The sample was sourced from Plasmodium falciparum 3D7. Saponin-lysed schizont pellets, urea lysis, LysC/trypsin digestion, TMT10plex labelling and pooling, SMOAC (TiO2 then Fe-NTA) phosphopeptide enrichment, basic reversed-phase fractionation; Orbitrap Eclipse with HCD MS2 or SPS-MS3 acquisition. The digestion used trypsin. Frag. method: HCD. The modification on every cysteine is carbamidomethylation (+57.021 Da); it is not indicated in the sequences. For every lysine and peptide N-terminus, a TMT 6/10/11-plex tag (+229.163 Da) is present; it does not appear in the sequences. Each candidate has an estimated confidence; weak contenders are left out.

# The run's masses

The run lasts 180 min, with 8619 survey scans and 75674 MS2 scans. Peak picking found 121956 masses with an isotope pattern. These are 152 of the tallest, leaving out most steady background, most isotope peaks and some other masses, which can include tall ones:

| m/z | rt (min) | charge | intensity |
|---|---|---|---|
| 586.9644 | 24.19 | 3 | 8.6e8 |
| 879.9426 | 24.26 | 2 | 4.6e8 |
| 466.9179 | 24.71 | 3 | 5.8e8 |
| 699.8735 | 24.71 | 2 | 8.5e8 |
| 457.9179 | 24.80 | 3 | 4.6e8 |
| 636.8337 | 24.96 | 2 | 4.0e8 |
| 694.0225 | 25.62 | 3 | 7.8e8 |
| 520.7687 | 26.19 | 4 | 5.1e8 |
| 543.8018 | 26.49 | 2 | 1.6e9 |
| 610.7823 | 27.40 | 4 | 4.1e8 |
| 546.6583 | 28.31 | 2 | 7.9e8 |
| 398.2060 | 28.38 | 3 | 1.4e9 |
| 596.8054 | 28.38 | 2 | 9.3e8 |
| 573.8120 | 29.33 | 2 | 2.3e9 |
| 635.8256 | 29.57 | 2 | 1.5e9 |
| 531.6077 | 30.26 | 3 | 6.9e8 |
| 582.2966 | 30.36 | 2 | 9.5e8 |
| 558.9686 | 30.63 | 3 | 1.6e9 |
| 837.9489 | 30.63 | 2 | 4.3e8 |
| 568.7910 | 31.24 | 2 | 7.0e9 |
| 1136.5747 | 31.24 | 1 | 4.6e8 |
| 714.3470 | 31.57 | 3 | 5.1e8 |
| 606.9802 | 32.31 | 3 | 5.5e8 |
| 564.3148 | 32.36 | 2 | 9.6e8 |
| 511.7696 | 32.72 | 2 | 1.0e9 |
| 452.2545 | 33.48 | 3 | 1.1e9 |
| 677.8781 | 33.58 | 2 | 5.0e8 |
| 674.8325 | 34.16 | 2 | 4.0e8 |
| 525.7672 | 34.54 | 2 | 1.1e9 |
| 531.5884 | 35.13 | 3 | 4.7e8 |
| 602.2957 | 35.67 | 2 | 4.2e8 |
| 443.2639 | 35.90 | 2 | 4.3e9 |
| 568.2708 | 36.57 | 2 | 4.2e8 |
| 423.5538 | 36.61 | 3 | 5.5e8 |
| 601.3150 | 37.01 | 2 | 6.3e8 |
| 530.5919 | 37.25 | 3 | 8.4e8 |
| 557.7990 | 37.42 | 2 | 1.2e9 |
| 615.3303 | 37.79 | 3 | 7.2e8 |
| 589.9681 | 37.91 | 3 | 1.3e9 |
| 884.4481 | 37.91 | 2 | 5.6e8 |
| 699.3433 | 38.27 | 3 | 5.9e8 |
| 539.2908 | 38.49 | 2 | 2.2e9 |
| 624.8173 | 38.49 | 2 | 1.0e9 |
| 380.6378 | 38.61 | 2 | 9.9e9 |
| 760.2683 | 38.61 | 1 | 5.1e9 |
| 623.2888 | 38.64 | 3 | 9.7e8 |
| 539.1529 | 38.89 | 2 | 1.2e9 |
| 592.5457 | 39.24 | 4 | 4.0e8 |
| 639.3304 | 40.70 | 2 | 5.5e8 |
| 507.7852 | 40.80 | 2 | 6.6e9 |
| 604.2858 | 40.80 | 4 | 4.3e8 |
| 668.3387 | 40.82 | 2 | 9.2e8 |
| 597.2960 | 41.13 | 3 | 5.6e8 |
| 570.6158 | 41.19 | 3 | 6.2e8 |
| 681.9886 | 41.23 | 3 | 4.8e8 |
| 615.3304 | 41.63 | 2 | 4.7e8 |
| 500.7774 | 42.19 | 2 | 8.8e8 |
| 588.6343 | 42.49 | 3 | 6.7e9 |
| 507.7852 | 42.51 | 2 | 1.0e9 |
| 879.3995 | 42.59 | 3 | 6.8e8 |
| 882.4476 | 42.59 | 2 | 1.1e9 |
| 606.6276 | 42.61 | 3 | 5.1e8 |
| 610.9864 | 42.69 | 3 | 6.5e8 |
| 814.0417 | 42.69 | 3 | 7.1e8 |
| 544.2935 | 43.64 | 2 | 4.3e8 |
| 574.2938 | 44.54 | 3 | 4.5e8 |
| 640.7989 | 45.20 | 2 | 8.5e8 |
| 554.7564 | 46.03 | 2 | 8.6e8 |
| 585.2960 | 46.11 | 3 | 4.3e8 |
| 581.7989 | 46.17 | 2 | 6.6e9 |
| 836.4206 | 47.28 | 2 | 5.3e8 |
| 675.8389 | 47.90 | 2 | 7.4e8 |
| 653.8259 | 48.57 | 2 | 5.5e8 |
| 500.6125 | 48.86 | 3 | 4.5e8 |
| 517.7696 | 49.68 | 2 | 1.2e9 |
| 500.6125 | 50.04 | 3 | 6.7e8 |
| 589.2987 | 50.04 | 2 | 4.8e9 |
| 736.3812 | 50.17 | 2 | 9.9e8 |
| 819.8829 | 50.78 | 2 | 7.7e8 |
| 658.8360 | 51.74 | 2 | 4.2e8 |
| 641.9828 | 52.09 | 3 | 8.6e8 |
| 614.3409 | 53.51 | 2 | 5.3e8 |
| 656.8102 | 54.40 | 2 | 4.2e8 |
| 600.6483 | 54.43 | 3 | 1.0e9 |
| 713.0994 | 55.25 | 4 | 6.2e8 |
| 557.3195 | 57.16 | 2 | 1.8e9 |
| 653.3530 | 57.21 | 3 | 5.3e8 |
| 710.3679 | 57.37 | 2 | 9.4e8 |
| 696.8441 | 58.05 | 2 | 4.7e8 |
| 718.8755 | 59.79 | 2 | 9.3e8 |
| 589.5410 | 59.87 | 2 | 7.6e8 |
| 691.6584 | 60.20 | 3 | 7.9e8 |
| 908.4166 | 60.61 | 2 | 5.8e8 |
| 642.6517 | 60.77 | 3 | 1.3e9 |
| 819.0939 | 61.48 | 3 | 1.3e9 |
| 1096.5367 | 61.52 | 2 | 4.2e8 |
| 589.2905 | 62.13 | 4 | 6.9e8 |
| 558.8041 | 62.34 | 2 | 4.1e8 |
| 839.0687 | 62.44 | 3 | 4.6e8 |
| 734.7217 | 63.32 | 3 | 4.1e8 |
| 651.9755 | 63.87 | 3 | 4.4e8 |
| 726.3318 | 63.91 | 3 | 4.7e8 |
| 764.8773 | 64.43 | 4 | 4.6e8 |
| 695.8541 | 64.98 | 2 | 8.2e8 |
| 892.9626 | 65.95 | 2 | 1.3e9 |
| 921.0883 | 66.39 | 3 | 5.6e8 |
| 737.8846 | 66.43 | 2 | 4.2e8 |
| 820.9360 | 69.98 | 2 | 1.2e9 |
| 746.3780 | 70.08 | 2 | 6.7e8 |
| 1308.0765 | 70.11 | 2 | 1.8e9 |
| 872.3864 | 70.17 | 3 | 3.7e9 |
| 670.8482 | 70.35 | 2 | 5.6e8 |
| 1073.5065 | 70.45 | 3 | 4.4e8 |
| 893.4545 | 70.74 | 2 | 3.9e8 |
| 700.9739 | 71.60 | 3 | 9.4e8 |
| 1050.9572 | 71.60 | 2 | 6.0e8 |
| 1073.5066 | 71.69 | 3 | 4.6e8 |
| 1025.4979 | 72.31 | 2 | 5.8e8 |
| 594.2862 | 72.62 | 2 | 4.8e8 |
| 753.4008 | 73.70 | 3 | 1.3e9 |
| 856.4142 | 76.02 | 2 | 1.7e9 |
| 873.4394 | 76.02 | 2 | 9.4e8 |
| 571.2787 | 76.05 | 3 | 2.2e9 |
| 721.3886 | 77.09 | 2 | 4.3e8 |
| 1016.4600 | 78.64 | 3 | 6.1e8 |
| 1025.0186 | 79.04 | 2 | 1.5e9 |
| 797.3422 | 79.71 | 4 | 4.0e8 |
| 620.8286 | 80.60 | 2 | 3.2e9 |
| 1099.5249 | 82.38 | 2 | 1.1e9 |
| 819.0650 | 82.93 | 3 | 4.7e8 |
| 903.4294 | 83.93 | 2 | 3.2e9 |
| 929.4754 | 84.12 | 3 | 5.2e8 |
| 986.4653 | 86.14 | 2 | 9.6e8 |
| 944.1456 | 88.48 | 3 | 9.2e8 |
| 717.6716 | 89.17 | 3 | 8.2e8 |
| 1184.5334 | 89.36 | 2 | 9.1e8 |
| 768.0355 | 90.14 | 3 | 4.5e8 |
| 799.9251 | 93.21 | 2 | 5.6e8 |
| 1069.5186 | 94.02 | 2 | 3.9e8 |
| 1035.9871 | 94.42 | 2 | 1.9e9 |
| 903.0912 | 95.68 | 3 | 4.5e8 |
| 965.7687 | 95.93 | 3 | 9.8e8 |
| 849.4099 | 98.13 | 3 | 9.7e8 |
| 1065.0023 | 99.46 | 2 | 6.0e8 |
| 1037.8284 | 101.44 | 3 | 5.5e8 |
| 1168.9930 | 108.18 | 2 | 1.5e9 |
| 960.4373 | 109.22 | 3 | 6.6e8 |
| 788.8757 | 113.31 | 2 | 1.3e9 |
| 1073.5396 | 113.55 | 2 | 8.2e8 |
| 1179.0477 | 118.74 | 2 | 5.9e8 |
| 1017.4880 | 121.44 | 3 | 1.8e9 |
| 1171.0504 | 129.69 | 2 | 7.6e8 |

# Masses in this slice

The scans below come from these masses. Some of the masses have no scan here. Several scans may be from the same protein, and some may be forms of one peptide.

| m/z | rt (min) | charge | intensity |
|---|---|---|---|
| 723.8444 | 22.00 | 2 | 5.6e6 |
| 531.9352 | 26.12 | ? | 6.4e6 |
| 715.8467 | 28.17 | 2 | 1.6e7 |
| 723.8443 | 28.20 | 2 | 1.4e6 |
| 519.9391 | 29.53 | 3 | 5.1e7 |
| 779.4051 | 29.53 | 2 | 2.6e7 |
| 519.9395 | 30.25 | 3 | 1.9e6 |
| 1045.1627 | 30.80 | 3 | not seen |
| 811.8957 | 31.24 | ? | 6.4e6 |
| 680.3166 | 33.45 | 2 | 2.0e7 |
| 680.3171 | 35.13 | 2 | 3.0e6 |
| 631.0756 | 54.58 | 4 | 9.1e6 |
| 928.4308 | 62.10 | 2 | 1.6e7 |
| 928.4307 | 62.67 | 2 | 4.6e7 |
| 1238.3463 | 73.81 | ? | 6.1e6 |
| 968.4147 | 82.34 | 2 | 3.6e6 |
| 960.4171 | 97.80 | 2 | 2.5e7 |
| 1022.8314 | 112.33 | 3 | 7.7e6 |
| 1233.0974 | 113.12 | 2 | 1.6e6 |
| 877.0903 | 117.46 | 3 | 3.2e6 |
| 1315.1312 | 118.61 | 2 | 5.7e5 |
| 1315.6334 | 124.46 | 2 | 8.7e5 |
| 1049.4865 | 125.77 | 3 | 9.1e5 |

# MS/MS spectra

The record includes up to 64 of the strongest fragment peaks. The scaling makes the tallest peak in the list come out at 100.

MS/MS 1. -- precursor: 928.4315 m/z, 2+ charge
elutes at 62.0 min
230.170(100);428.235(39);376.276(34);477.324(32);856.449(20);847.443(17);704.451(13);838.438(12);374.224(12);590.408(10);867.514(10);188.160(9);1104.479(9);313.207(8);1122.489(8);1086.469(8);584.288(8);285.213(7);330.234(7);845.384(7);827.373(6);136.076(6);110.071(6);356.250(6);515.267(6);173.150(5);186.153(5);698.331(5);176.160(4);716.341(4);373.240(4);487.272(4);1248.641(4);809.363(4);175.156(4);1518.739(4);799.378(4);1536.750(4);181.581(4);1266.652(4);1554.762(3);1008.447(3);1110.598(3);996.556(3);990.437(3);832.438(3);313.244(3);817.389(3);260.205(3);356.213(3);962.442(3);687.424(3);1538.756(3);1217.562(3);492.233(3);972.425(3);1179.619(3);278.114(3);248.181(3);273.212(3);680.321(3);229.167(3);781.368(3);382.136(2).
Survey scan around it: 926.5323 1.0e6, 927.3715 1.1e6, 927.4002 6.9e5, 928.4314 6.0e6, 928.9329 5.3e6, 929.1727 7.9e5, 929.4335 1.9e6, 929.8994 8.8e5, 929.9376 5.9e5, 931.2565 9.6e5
Ion assignments:
y1	376.276
y2	477.324
y3	590.408
y4	704.451
y5	867.514
y6	996.556
y7	1110.598
b2	492.233
y4-NH3	687.424
y8-H3PO4	1179.619
y9-H3PO4	1266.652
b2-CH4SO	428.235
b3-CH4SO	515.267
Imm-Y	136.076
tag ion	230.170
Candidate sequences:
  M[Oxidation]DSS[Phospho]NEYNITK (prob. 0.65)
  M[Oxidation]DS[Phospho]SNEYNITK (prob. 0.35)
The fragments leave the site open.

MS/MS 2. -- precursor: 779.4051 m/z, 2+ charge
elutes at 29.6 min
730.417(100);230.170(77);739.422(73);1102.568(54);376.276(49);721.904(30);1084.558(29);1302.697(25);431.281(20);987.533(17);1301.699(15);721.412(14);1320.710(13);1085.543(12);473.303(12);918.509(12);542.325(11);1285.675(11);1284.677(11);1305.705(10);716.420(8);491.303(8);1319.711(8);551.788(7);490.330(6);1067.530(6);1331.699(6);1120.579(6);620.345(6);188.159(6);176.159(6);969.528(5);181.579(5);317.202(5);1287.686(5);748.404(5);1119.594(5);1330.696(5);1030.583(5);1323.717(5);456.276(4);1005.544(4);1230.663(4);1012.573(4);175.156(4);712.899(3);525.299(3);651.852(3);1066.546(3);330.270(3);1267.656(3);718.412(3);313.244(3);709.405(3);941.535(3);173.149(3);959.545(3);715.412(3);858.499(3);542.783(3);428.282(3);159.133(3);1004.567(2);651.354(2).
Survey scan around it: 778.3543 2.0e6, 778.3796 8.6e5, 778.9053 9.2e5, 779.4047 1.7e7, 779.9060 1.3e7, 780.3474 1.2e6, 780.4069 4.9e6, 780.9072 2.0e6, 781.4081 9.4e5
Ion assignments:
y1	376.276
y2	491.303
y3	620.345
y4	748.404
y6	918.509
b1	317.202
b2	473.303
y7-H3PO4	987.533
b2-NH3	456.276
b3-H3PO4	542.325
b7-H3PO4	969.528
b8-H3PO4	1084.558
b8-H3PO4++	542.783
prec-H3PO4++	730.417
tag ion	230.170
Candidate sequences:
  SRS[Phospho]GLQEDK (prob. 0.99)

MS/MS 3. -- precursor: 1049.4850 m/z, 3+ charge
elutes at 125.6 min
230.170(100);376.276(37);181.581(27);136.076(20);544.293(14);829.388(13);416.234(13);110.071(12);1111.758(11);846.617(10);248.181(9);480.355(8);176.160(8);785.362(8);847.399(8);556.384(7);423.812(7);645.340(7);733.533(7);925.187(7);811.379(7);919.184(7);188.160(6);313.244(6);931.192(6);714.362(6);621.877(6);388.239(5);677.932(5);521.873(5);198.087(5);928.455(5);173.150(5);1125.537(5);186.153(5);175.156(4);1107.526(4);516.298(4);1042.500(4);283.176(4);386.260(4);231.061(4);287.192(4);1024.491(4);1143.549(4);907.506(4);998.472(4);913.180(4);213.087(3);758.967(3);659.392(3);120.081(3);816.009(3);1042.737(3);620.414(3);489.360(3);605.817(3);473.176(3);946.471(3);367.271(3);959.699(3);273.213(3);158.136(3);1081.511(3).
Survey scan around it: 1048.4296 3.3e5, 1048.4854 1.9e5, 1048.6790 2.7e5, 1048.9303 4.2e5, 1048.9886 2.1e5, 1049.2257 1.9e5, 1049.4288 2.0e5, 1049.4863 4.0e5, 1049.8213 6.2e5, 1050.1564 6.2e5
Ion assignments:
y1	376.276
y2	733.533
y2++	367.271
y3	846.617
y3++	423.812
y4	959.699
y4++	480.355
b1	287.192
b2	416.234
b3	544.293
b4	645.340
y5-H3PO4	1042.737
y5-H3PO4++	521.873
b5-H3PO4	714.362
b6-H3PO4	829.388
b7-H3PO4	928.455
b8-H3PO4	1042.500
b9-H3PO4	1143.549
a2	388.239
a3	516.298
Imm-Y	136.076
tag ion	230.170
Candidate sequences:
  GEQTS[Phospho]DVNTLY[Phospho]NQS[Phospho]T[Phospho]ILKK (prob. 0.45)
  GEQTSDVNT[Phospho]LY[Phospho]NQS[Phospho]T[Phospho]ILKK (prob. 0.35)
The fragments leave the site open.

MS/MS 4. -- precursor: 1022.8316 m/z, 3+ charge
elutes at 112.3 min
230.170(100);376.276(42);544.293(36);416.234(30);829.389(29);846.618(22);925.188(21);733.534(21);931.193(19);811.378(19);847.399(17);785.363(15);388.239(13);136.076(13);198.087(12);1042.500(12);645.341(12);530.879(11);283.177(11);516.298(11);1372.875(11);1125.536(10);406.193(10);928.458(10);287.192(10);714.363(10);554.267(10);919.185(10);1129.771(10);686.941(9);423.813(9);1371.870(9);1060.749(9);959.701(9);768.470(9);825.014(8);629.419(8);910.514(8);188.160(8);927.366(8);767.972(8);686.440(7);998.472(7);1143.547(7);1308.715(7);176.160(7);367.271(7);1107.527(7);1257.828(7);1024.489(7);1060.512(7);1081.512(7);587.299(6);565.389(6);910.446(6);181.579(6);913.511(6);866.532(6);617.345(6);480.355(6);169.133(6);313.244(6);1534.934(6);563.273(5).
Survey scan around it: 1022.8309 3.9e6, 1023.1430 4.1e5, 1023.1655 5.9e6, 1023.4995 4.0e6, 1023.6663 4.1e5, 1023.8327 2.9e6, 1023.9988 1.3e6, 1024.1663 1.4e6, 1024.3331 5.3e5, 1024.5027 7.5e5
Ion assignments:
y1	376.276
y2	733.534
y2++	367.271
y3	846.618
y3++	423.813
y4	959.701
y4++	480.355
y5	1060.749
y5++	530.879
b1	287.192
b2	416.234
b3	544.293
b4	645.341
b6	927.366
y6-H3PO4	1129.771
y6-H3PO4++	565.389
y7-H3PO4	1257.828
y7-H3PO4++	629.419
y8-H3PO4	1371.870
y8-H3PO4++	686.440
y9-H3PO4	1534.934
y9-H3PO4++	767.972
b5-H3PO4	714.363
b6-H3PO4	829.389
b7-H3PO4	928.458
b8-H3PO4	1042.500
a2	388.239
a3	516.298
a4	617.345
Imm-Y	136.076
tag ion	230.170
y8-H3PO4++ 13C	686.941
y9-H3PO4++ 13C	768.470
y8-H3PO4 13C	1372.875
Candidate sequences:
  GEQTS[Phospho]DVNT[Phospho]LYNQS[Phospho]TILKK (prob. 0.90)

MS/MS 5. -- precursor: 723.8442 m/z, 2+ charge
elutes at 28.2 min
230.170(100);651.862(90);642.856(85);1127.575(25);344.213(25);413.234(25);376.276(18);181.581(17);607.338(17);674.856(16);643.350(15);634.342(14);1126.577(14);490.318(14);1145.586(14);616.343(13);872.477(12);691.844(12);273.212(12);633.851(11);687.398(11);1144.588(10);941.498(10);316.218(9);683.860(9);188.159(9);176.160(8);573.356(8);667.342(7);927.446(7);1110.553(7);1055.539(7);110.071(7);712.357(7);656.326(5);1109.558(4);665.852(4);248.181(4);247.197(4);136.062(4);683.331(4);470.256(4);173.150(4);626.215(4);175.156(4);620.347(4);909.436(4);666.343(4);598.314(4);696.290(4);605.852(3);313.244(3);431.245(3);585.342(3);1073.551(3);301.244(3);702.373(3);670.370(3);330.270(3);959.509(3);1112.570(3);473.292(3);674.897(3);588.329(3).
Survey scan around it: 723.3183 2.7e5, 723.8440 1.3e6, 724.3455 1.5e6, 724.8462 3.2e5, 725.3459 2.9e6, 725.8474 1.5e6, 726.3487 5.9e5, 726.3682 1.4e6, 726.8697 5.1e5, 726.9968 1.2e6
Ion assignments:
y1	376.276
y2	490.318
b1	344.213
b4	696.290
y2-NH3	473.292
y3-CH4SO	573.356
y4-CH4SO	687.398
y6-CH4SO	872.477
b2-H3PO4	413.234
b3-H3PO4	470.256
b4-H3PO4	598.314
b5-H3PO4	712.357
a1	316.218
prec-H3PO4++	674.856
prec-CH4SO++	691.844
tag ion	230.170
Candidate sequences:
  NS[Phospho]GQNM[Oxidation]NK (prob. 0.99)

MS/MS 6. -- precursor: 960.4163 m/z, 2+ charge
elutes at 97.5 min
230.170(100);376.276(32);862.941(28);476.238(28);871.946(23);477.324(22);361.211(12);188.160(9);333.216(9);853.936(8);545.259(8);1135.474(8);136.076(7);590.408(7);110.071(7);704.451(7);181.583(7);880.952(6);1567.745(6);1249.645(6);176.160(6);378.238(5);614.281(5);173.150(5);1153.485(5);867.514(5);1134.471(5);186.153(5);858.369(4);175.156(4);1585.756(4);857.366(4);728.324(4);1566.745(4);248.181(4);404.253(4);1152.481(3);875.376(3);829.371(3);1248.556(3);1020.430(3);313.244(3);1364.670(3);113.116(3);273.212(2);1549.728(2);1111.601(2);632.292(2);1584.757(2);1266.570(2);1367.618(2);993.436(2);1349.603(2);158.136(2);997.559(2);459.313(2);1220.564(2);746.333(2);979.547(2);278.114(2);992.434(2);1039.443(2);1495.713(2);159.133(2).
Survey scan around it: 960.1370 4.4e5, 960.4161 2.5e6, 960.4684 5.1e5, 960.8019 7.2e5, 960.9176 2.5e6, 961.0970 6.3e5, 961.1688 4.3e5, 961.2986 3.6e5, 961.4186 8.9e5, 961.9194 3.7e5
Ion assignments:
y1	376.276
y2	477.324
y3	590.408
y4	704.451
b1	361.211
b2	476.238
y2-H2O	459.313
b3-H3PO4	545.259
b4-H3PO4	632.292
b5-H3PO4	746.333
b6-H3PO4	875.376
a1	333.216
Imm-Y	136.076
tag ion	230.170
Candidate sequences:
  MDS[Phospho]SNEY[Phospho]NITK (prob. 0.85)
  MDSS[Phospho]NEY[Phospho]NITK (prob. 0.15)
The fragments leave the site open.

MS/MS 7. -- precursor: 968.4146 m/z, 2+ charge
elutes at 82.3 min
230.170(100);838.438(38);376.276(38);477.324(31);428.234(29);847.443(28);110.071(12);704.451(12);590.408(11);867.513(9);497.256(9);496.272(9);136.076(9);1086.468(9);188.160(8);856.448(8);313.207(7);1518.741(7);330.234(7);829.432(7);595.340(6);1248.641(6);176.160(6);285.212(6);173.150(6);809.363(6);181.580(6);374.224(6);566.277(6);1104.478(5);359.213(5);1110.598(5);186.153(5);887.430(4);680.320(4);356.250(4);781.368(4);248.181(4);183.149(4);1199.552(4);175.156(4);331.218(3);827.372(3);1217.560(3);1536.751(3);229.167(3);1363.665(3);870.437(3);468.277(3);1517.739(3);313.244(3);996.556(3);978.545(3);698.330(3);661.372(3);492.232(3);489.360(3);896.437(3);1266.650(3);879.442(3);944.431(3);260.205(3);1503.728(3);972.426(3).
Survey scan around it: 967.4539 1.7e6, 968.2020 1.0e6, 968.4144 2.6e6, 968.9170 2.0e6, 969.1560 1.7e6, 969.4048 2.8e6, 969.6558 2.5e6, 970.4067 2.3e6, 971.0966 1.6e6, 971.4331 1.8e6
Relative to scan 6, this peptide measures about 16.00 Da heavier. The peaks in common include scan 6's y1, y2, y3 and y4. Shifted by that mass: scan 6's b2 to 492.232.
Ion assignments:
y1	376.276
y2	477.324
y3	590.408
y4	704.451
y5	867.513
y6	996.556
y7	1110.598
b2	492.232
y6-H2O	978.545
b2-CH4SO	428.234
Imm-Y	136.076
tag ion	230.170
Candidate sequences:
  M[Oxidation]DS[Phospho]S[Phospho]NEYNITK (prob. 0.99)

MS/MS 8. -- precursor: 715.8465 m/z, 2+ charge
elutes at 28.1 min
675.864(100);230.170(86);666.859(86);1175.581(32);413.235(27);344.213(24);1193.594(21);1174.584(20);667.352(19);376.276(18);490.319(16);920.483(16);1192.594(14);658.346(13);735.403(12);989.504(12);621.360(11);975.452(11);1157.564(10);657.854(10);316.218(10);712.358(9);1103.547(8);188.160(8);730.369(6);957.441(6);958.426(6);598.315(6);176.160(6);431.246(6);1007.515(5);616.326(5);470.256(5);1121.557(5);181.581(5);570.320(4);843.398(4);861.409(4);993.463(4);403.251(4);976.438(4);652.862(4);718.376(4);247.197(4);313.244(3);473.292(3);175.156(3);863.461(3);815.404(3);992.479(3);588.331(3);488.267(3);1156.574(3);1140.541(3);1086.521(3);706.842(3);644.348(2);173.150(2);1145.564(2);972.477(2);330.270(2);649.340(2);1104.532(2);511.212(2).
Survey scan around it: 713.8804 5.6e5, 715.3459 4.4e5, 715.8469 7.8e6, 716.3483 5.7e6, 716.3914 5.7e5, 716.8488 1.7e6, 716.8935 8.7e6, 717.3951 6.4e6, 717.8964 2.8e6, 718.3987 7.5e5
Against scan 5, the neutral mass is about 16.00 Da lighter. Shared peaks include that scan's b1, y1 and y2.
Ion assignments:
y1	376.276
y2	490.319
y3	621.360
y4	735.403
y5	863.461
y6	920.483
b1	344.213
b2	511.212
y2-NH3	473.292
y4-NH3	718.376
y7-H3PO4	989.504
b2-H3PO4	413.235
b3-H3PO4	470.256
b4-H3PO4	598.315
b5-H3PO4	712.358
b6-H3PO4	843.398
b7-H3PO4	957.441
a1	316.218
prec-H3PO4++	666.859
prec-H2O++	706.842
tag ion	230.170
Candidate sequences:
  NS[Phospho]GQNMNK (prob. 0.99)

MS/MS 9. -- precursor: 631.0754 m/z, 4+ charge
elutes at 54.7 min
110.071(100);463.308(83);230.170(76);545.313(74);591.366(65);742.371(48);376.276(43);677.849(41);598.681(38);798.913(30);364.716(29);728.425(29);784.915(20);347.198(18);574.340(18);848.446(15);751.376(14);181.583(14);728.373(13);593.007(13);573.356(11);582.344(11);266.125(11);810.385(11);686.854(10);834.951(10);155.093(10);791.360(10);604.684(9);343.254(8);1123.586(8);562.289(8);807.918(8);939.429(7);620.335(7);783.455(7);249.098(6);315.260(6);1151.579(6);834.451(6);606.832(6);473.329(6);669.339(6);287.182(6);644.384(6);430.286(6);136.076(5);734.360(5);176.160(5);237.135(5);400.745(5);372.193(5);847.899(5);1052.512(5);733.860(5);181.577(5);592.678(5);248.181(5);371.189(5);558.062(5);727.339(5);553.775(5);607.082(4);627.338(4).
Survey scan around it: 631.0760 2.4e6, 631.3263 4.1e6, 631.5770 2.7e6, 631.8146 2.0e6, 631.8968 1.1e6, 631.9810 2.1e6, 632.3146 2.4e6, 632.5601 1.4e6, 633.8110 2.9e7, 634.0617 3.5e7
Ion assignments:
y1	376.276
y2	463.308
y3	591.366
y4	728.425
y4++	364.716
b1	343.254
b2	430.286
b3	545.313
b4	644.384
b5++	400.745
b11++	791.360
b12++	847.899
y3-H2O	573.356
y3-NH3	574.340
y3-H2O++	287.182
y9-H3PO4++	627.338
b5-NH3	783.455
b9-H3PO4++	620.335
b10-H3PO4++	677.849
b11-H3PO4++	742.371
b12-H3PO4++	798.913
b13-H3PO4++	848.446
a1	315.260
int VH	237.135
int HQ	266.125
Imm-H	110.071
tag ion	230.170
Candidate sequences:
  LSDVRQNQS[Phospho]DELVHQSK (prob. 0.99)

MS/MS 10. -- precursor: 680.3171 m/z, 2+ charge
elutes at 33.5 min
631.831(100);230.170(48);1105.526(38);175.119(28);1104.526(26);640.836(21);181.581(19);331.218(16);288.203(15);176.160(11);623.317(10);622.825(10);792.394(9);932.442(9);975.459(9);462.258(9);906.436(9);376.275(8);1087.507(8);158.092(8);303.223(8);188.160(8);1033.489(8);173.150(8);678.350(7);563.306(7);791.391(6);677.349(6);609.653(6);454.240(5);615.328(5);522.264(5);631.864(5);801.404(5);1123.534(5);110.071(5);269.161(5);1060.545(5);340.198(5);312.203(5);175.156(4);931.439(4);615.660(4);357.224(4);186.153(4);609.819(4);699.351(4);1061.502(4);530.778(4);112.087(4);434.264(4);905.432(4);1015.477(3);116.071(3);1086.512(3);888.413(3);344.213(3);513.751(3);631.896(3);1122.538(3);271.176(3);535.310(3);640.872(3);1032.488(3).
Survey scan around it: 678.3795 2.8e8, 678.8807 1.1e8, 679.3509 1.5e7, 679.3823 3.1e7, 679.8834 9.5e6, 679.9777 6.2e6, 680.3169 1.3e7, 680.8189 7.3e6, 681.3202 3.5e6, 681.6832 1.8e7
Ion assignments:
y1	175.119
y2	288.203
b1	331.218
b2	462.258
b3	563.306
b4	677.349
b5	791.391
b6	905.432
y1-NH3	158.092
y2-NH3	271.176
y3-H3PO4	357.224
y6-H3PO4	699.351
y8-H3PO4	931.439
b6-NH3	888.413
a1	303.223
a2	434.264
a3	535.310
Imm-R-NH3	112.087
tag ion	230.170
Candidate sequences:
  TMTNNNS[Phospho]LR (prob. 0.99)

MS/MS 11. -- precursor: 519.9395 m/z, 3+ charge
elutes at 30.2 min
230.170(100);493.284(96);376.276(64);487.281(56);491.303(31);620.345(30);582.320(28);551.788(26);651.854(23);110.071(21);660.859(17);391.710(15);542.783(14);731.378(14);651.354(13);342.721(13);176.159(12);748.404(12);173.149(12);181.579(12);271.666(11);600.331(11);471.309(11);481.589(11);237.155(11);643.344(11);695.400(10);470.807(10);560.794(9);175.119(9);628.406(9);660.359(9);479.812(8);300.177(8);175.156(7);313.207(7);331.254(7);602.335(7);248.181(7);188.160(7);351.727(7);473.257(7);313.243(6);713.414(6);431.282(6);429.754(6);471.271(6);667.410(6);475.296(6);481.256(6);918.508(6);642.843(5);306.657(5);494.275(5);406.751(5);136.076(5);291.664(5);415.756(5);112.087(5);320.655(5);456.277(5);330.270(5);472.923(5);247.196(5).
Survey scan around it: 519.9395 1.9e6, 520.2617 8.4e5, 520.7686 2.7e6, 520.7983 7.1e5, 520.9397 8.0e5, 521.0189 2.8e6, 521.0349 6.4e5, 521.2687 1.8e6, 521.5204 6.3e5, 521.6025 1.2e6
Same neutral mass as scan 2, in a different charge state. The peaks in common include scan 2's y1, y2, y3, y4 and y6.
Ion assignments:
y1	376.276
y2	491.303
y3	620.345
y4	748.404
y6	918.508
b2++	237.155
b3++	320.655
y3-H2O	602.335
y4-NH3	731.378
b2-NH3	456.277
b3-H3PO4++	271.666
b4-H3PO4++	300.177
b8-H3PO4++	542.783
prec-H3PO4+++	487.281
Imm-R-NH3	112.087
tag ion	230.170
Candidate sequences:
  SRS[Phospho]GLQEDK (prob. 0.95)

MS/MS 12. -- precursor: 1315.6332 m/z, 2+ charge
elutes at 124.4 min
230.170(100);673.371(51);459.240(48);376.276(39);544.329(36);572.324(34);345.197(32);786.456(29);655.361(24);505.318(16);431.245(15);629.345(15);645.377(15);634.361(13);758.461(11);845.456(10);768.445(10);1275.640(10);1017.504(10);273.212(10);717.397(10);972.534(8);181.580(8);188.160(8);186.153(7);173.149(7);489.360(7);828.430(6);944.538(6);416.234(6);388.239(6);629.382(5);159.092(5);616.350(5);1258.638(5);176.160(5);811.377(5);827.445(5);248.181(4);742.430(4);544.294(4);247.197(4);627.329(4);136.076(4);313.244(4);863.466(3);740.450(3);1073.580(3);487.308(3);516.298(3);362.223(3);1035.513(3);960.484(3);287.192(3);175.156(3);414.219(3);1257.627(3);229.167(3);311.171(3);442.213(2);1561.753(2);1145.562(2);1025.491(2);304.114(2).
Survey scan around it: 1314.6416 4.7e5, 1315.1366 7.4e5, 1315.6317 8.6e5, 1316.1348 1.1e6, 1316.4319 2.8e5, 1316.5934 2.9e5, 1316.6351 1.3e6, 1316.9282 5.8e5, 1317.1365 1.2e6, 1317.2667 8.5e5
Ion assignments:
y1	376.276
y2	489.360
b1	287.192
b2	416.234
b3	544.294
y8-NH3	1258.638
b4-H2O	627.329
a2	388.239
a3	516.298
Imm-Y	136.076
tag ion	230.170
Candidate sequences:
  GEQTS[Phospho]DVNTLYNQST[Phospho]ILK as its M+1 isotope (prob. 0.20)
  GEQTS[Phospho]DVNTLYNQS[Phospho]TILK as its M+1 isotope (prob. 0.15)
  GEQT[Phospho]SDVNTLYNQST[Phospho]ILK as its M+1 isotope (prob. 0.15)
  GEQT[Phospho]SDVNTLYNQS[Phospho]TILK as its M+1 isotope (prob. 0.15)
The fragments leave the site open.

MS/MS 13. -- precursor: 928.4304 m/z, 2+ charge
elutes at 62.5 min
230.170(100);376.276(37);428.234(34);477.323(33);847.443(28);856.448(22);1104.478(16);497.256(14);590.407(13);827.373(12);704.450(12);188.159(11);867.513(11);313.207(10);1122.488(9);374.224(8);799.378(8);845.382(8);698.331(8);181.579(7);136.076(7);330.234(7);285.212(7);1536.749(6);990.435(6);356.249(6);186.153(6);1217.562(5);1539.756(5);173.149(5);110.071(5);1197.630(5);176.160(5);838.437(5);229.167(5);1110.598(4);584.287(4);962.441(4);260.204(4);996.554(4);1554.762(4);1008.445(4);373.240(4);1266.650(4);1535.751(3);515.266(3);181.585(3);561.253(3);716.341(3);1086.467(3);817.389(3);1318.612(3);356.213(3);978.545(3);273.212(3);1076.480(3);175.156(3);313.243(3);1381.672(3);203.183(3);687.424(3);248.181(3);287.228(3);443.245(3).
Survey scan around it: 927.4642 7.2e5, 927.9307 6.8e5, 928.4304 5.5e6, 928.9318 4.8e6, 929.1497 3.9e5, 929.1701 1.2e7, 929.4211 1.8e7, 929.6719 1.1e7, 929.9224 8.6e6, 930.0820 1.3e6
Relative to scan 7, this peptide measures about 79.97 Da lighter. The peaks in common include that scan's y1, y2, y3, y4, y5, y6 and y7.
Ion assignments:
y1	376.276
y2	477.323
y3	590.407
y4	704.450
y5	867.513
y6	996.554
y7	1110.598
y8	1197.630
y4-NH3	687.424
y6-H2O	978.545
y9-H3PO4	1266.650
y10-H3PO4	1381.672
b2-CH4SO	428.234
b3-H3PO4	561.253
Imm-Y	136.076
tag ion	230.170
Candidate sequences:
  M[Oxidation]DS[Phospho]SNEYNITK (prob. 0.95)

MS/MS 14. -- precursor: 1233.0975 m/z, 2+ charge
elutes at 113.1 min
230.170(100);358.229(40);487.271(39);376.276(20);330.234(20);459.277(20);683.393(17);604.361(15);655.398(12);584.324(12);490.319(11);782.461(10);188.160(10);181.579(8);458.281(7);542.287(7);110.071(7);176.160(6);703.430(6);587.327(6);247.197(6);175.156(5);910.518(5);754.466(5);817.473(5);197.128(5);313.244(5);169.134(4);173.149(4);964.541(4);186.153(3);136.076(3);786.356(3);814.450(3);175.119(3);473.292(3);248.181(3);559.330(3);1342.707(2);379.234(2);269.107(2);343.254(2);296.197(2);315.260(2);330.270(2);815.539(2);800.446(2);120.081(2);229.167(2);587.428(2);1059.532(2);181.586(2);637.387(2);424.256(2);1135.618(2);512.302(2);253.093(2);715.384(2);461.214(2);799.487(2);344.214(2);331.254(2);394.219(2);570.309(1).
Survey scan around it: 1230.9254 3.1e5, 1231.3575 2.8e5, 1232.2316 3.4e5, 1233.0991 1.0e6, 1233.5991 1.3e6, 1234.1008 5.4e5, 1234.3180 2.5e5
Ion assignments:
y1	376.276
y2	490.319
y3	604.361
y4	703.430
y5	817.473
y6	964.541
b1	358.229
b2	487.271
b3	584.324
b4	683.393
b5	782.461
b6	910.518
y2-NH3	473.292
y5-NH3	800.446
a1	330.234
a2	459.277
a4	655.398
a5	754.466
int PV-CO	169.134
int PV	197.128
int PVV	296.197
int PVVQ	424.256
Imm-F	120.081
tag ion	230.170
Candidate sequences:
  QEPVVQGS[Phospho]S[Phospho]SLFNVNNK (prob. 0.35)
  QEPVVQGS[Phospho]SS[Phospho]LFNVNNK (prob. 0.30)
  QEPVVQGSS[Phospho]S[Phospho]LFNVNNK (prob. 0.30)
The fragments leave the site open.

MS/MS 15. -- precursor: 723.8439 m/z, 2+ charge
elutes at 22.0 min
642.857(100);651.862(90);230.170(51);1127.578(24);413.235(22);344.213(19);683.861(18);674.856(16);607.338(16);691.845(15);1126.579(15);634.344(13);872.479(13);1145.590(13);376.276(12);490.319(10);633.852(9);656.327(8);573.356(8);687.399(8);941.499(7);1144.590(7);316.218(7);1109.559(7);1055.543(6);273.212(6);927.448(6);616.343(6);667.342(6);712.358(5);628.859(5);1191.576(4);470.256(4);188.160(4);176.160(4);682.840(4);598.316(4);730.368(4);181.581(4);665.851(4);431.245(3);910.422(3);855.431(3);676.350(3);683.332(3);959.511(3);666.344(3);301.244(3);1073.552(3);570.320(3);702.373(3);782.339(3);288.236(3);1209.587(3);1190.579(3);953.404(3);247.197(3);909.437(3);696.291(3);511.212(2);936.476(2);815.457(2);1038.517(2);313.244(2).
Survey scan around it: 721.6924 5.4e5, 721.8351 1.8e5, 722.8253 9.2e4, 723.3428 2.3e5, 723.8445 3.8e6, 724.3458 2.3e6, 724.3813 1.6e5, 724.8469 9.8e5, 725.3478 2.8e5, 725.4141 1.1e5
Same precursor as scan 5, but 6 min earlier. The peaks in common include scan 5's b1, b4, y1 and y2.
Ion assignments:
y1	376.276
y2	490.319
y6	936.476
b1	344.213
b2	511.212
b4	696.291
y3-CH4SO	573.356
y4-CH4SO	687.399
y5-CH4SO	815.457
y6-CH4SO	872.479
b2-H3PO4	413.235
b3-H3PO4	470.256
b4-H3PO4	598.316
b5-H3PO4	712.358
a1	316.218
prec-H3PO4++	674.856
prec-CH4SO++	691.845
tag ion	230.170
Candidate sequences:
  NS[Phospho]GQNM[Oxidation]NK (prob. 0.99)

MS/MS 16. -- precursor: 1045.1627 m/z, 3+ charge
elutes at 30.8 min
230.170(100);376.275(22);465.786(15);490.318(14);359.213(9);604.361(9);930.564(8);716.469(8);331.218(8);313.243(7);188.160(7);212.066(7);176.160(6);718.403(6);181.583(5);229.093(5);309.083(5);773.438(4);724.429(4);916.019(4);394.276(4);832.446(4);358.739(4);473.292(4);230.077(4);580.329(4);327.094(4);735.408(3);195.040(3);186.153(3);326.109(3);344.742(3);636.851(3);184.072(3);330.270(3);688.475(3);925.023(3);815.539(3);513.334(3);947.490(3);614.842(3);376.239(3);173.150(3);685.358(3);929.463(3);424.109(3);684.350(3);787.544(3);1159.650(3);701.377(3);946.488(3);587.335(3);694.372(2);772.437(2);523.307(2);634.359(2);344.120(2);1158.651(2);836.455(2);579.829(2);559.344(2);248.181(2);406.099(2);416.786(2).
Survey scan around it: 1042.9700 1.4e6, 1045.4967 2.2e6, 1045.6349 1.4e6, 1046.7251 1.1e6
Ion assignments:
y1	376.275
y2	490.318
y3	604.361
y4	718.403
y5	832.446
y6	946.488
b1	359.213
b2	716.469
b2++	358.739
b3	815.539
b4	930.564
b4++	465.786
b6	1158.651
b6++	579.829
b7++	636.851
y2-NH3	473.292
y3-NH3	587.335
y4-NH3	701.377
y6-NH3	929.463
b8-NH3++	685.358
a1	331.218
a2	688.475
a3	787.544
int DNN	344.120
tag ion	230.170
y6 13C	947.490
b6 13C	1159.650
Candidate sequences:
  EKVDNNNNNDDNNNDNNNNNK (prob. 0.99)

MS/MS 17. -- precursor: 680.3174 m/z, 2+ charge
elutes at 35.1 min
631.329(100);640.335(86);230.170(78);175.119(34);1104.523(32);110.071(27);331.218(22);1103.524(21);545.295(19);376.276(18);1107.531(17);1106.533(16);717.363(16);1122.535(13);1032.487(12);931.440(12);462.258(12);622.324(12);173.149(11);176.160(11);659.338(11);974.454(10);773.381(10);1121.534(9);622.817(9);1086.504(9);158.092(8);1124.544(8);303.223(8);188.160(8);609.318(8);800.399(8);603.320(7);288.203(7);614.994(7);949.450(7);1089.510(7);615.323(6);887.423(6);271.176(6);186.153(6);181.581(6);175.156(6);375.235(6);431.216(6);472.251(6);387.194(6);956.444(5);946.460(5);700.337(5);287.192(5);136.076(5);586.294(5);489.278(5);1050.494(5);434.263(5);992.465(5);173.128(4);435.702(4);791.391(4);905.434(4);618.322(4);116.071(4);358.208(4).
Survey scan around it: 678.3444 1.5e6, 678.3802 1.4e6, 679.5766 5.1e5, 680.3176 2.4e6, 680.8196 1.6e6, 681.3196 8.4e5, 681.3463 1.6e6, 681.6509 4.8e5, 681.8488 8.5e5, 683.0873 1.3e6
Same precursor as scan 10, but 2 min later. A modification may sit on another residue here, which would move the fragments between the two sites. Recurring here: scan 10's b1, b2, y1 and y2.
Ion assignments:
y1	175.119
y2	288.203
y3	375.235
y4	489.278
y5	603.320
y6	717.363
b1	331.218
b2	462.258
y1-NH3	158.092
y2-NH3	271.176
y3-NH3	358.208
y4-NH3	472.251
y5-NH3	586.294
y6-NH3	700.337
y7-H3PO4	800.399
y8-H3PO4	931.440
b3-H3PO4	545.295
b4-H3PO4	659.338
b5-H3PO4	773.381
b6-H3PO4	887.423
b7-H3PO4	974.454
a1	303.223
a2	434.263
prec-H3PO4++	631.329
tag ion	230.170
Candidate sequences:
  TMT[Phospho]NNNSLR (prob. 0.99)

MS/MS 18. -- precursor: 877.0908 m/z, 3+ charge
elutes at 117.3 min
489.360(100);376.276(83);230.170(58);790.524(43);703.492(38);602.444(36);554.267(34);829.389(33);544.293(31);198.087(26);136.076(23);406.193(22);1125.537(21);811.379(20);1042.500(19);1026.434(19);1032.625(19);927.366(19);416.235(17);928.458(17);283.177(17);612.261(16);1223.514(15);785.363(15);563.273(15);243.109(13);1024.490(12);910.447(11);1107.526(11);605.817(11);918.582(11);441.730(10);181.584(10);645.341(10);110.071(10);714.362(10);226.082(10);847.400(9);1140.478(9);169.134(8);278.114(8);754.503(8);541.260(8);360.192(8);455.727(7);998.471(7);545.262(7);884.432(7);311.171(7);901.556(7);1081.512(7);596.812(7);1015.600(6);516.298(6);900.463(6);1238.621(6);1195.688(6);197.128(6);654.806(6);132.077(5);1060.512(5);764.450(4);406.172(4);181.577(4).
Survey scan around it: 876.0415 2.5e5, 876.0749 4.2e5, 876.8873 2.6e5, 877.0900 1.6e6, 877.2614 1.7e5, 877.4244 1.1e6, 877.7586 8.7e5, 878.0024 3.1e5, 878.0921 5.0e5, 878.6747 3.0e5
Against scan 4, the neutral mass is about 437.22 Da lighter. The peaks in common include scan 4's b2, b3, b4, b6 and y1.
Ion assignments:
y1	376.276
y2	489.360
y3	602.444
y4	703.492
y5	790.524
y6	918.582
y7	1032.625
y8	1195.688
y16++	1107.526
b2	416.235
b3	544.293
b4	645.341
b6	927.366
b7	1026.434
b8	1140.478
y6-NH3	901.556
y7-NH3	1015.600
y13-H2O++	900.463
b5-H3PO4	714.362
b6-H3PO4	829.389
b7-H3PO4	928.458
b8-H3PO4	1042.500
b9-H3PO4	1223.514
a3	516.298
int NQ	243.109
int YN	278.114
int YNQ	406.172
Imm-Y	136.076
tag ion	230.170
Candidate sequences:
  GEQTS[Phospho]DVNT[Phospho]LYNQSTILK (prob. 0.95)

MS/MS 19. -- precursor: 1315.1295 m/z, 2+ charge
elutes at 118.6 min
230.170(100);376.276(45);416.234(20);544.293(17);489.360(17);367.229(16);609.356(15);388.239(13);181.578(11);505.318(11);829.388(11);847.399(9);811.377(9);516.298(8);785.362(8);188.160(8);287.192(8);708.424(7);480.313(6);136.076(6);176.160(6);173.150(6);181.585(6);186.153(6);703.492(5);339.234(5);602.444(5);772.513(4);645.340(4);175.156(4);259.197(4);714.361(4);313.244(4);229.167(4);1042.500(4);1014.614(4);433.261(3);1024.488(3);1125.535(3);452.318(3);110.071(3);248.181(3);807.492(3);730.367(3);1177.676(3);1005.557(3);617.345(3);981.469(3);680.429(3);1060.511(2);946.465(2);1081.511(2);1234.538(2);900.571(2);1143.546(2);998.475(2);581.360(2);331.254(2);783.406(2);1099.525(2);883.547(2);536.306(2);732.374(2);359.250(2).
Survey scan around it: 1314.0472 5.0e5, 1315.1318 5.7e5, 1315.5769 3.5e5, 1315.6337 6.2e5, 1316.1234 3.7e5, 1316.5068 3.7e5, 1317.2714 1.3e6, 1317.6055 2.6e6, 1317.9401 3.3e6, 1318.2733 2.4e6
The same neutral mass as scan 18, in a different charge state. A modification may sit on another residue here, which would move the fragments between the two sites. The peaks in common include that scan's b2, b3, b4, y1, y2, y3 and y4.
Ion assignments:
y1	376.276
y2	489.360
y3	602.444
y4	703.492
b1	287.192
b2	416.234
b3	544.293
b4	645.340
b5	732.374
b6	847.399
b7	946.465
b8	1060.511
y1-NH3	359.250
y5-H3PO4	772.513
y6-H3PO4	900.571
y7-H3PO4	1014.614
y8-H3PO4	1177.676
b5-H2O	714.361
b6-H2O	829.388
b8-H2O	1042.500
b9-H3PO4	1143.546
a1	259.197
a2	388.239
a3	516.298
a4	617.345
Imm-Y	136.076
tag ion	230.170
Candidate sequences:
  GEQTSDVNT[Phospho]LYNQS[Phospho]TILK (prob. 0.95)

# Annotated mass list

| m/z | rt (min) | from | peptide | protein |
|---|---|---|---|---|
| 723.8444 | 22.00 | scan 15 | NS[Phospho]GQNM[Oxidation]NK | Uncharacterized protein (A0A5K1K8E0) |
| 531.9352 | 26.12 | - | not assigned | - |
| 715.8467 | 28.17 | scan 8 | NS[Phospho]GQNMNK | Uncharacterized protein (A0A5K1K8E0) |
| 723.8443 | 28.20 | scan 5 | NS[Phospho]GQNM[Oxidation]NK | Uncharacterized protein (A0A5K1K8E0) |
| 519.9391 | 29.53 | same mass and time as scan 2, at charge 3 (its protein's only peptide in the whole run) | SRS[Phospho]GLQEDK | Transcription elongation factor SPT4, putative (Q8IJA5) (rests on one peptide) |
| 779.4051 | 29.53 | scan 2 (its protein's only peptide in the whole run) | SRS[Phospho]GLQEDK | Transcription elongation factor SPT4, putative (Q8IJA5) (rests on one peptide) |
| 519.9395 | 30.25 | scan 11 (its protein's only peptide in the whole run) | SRS[Phospho]GLQEDK | Transcription elongation factor SPT4, putative (Q8IJA5) (rests on one peptide) |
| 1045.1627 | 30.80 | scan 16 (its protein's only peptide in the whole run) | EKVDNNNNNDDNNNDNNNNNK | Histone acetyltransferase (Q8III2) (rests on one peptide) |
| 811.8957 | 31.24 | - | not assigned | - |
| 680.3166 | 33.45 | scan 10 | TMTNNNS[Phospho]LR | Uncharacterized protein (A0A5K1K8E0) |
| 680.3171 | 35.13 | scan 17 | TMT[Phospho]NNNSLR | Uncharacterized protein (A0A5K1K8E0) |
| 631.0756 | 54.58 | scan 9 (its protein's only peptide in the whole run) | LSDVRQNQS[Phospho]DELVHQSK | Uncharacterized protein (Q8IBN9) (rests on one peptide) |
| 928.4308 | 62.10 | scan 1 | M[Oxidation]DSS[Phospho]NEYNITK (site uncertain) | Uncharacterized protein (A0A5K1K8E0) |
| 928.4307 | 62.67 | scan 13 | M[Oxidation]DS[Phospho]SNEYNITK | Uncharacterized protein (A0A5K1K8E0) |
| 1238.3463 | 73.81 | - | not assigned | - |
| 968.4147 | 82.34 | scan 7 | M[Oxidation]DS[Phospho]S[Phospho]NEYNITK | Uncharacterized protein (A0A5K1K8E0) |
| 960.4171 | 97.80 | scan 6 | MDS[Phospho]SNEY[Phospho]NITK (site uncertain) | Uncharacterized protein (A0A5K1K8E0) |
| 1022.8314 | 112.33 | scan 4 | GEQTS[Phospho]DVNT[Phospho]LYNQS[Phospho]TILKK | Uncharacterized protein (A0A5K1K8E0) |
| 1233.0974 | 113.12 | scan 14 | QEPVVQGS[Phospho]S[Phospho]SLFNVNNK (site uncertain) | Uncharacterized protein (A0A5K1K8E0) |
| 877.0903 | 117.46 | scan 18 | GEQTS[Phospho]DVNT[Phospho]LYNQSTILK | Uncharacterized protein (A0A5K1K8E0) |
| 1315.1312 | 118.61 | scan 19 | GEQTSDVNT[Phospho]LYNQS[Phospho]TILK | Uncharacterized protein (A0A5K1K8E0) |
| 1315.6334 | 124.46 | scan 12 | GEQTS[Phospho]DVNTLYNQST[Phospho]ILK as its M+1 isotope (only a guess) | Uncharacterized protein (A0A5K1K8E0), if the peptide is right |
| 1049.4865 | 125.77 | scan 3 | GEQTS[Phospho]DVNTLY[Phospho]NQS[Phospho]T[Phospho]ILKK (only a guess) | Uncharacterized protein (A0A5K1K8E0), if the peptide is right |

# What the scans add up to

- Scans 1, 4, 5, 6, 7, 8, 10, 13, 14, 15, 17, 18 and 19: 6 peptides of Uncharacterized protein (PF3D7_1327300, A0A5K1K8E0). These scans cover residues 1643-1672, 1701-1717 and 1761-1777 of its 1795 residues. Scans 3 and 12 may belong here too.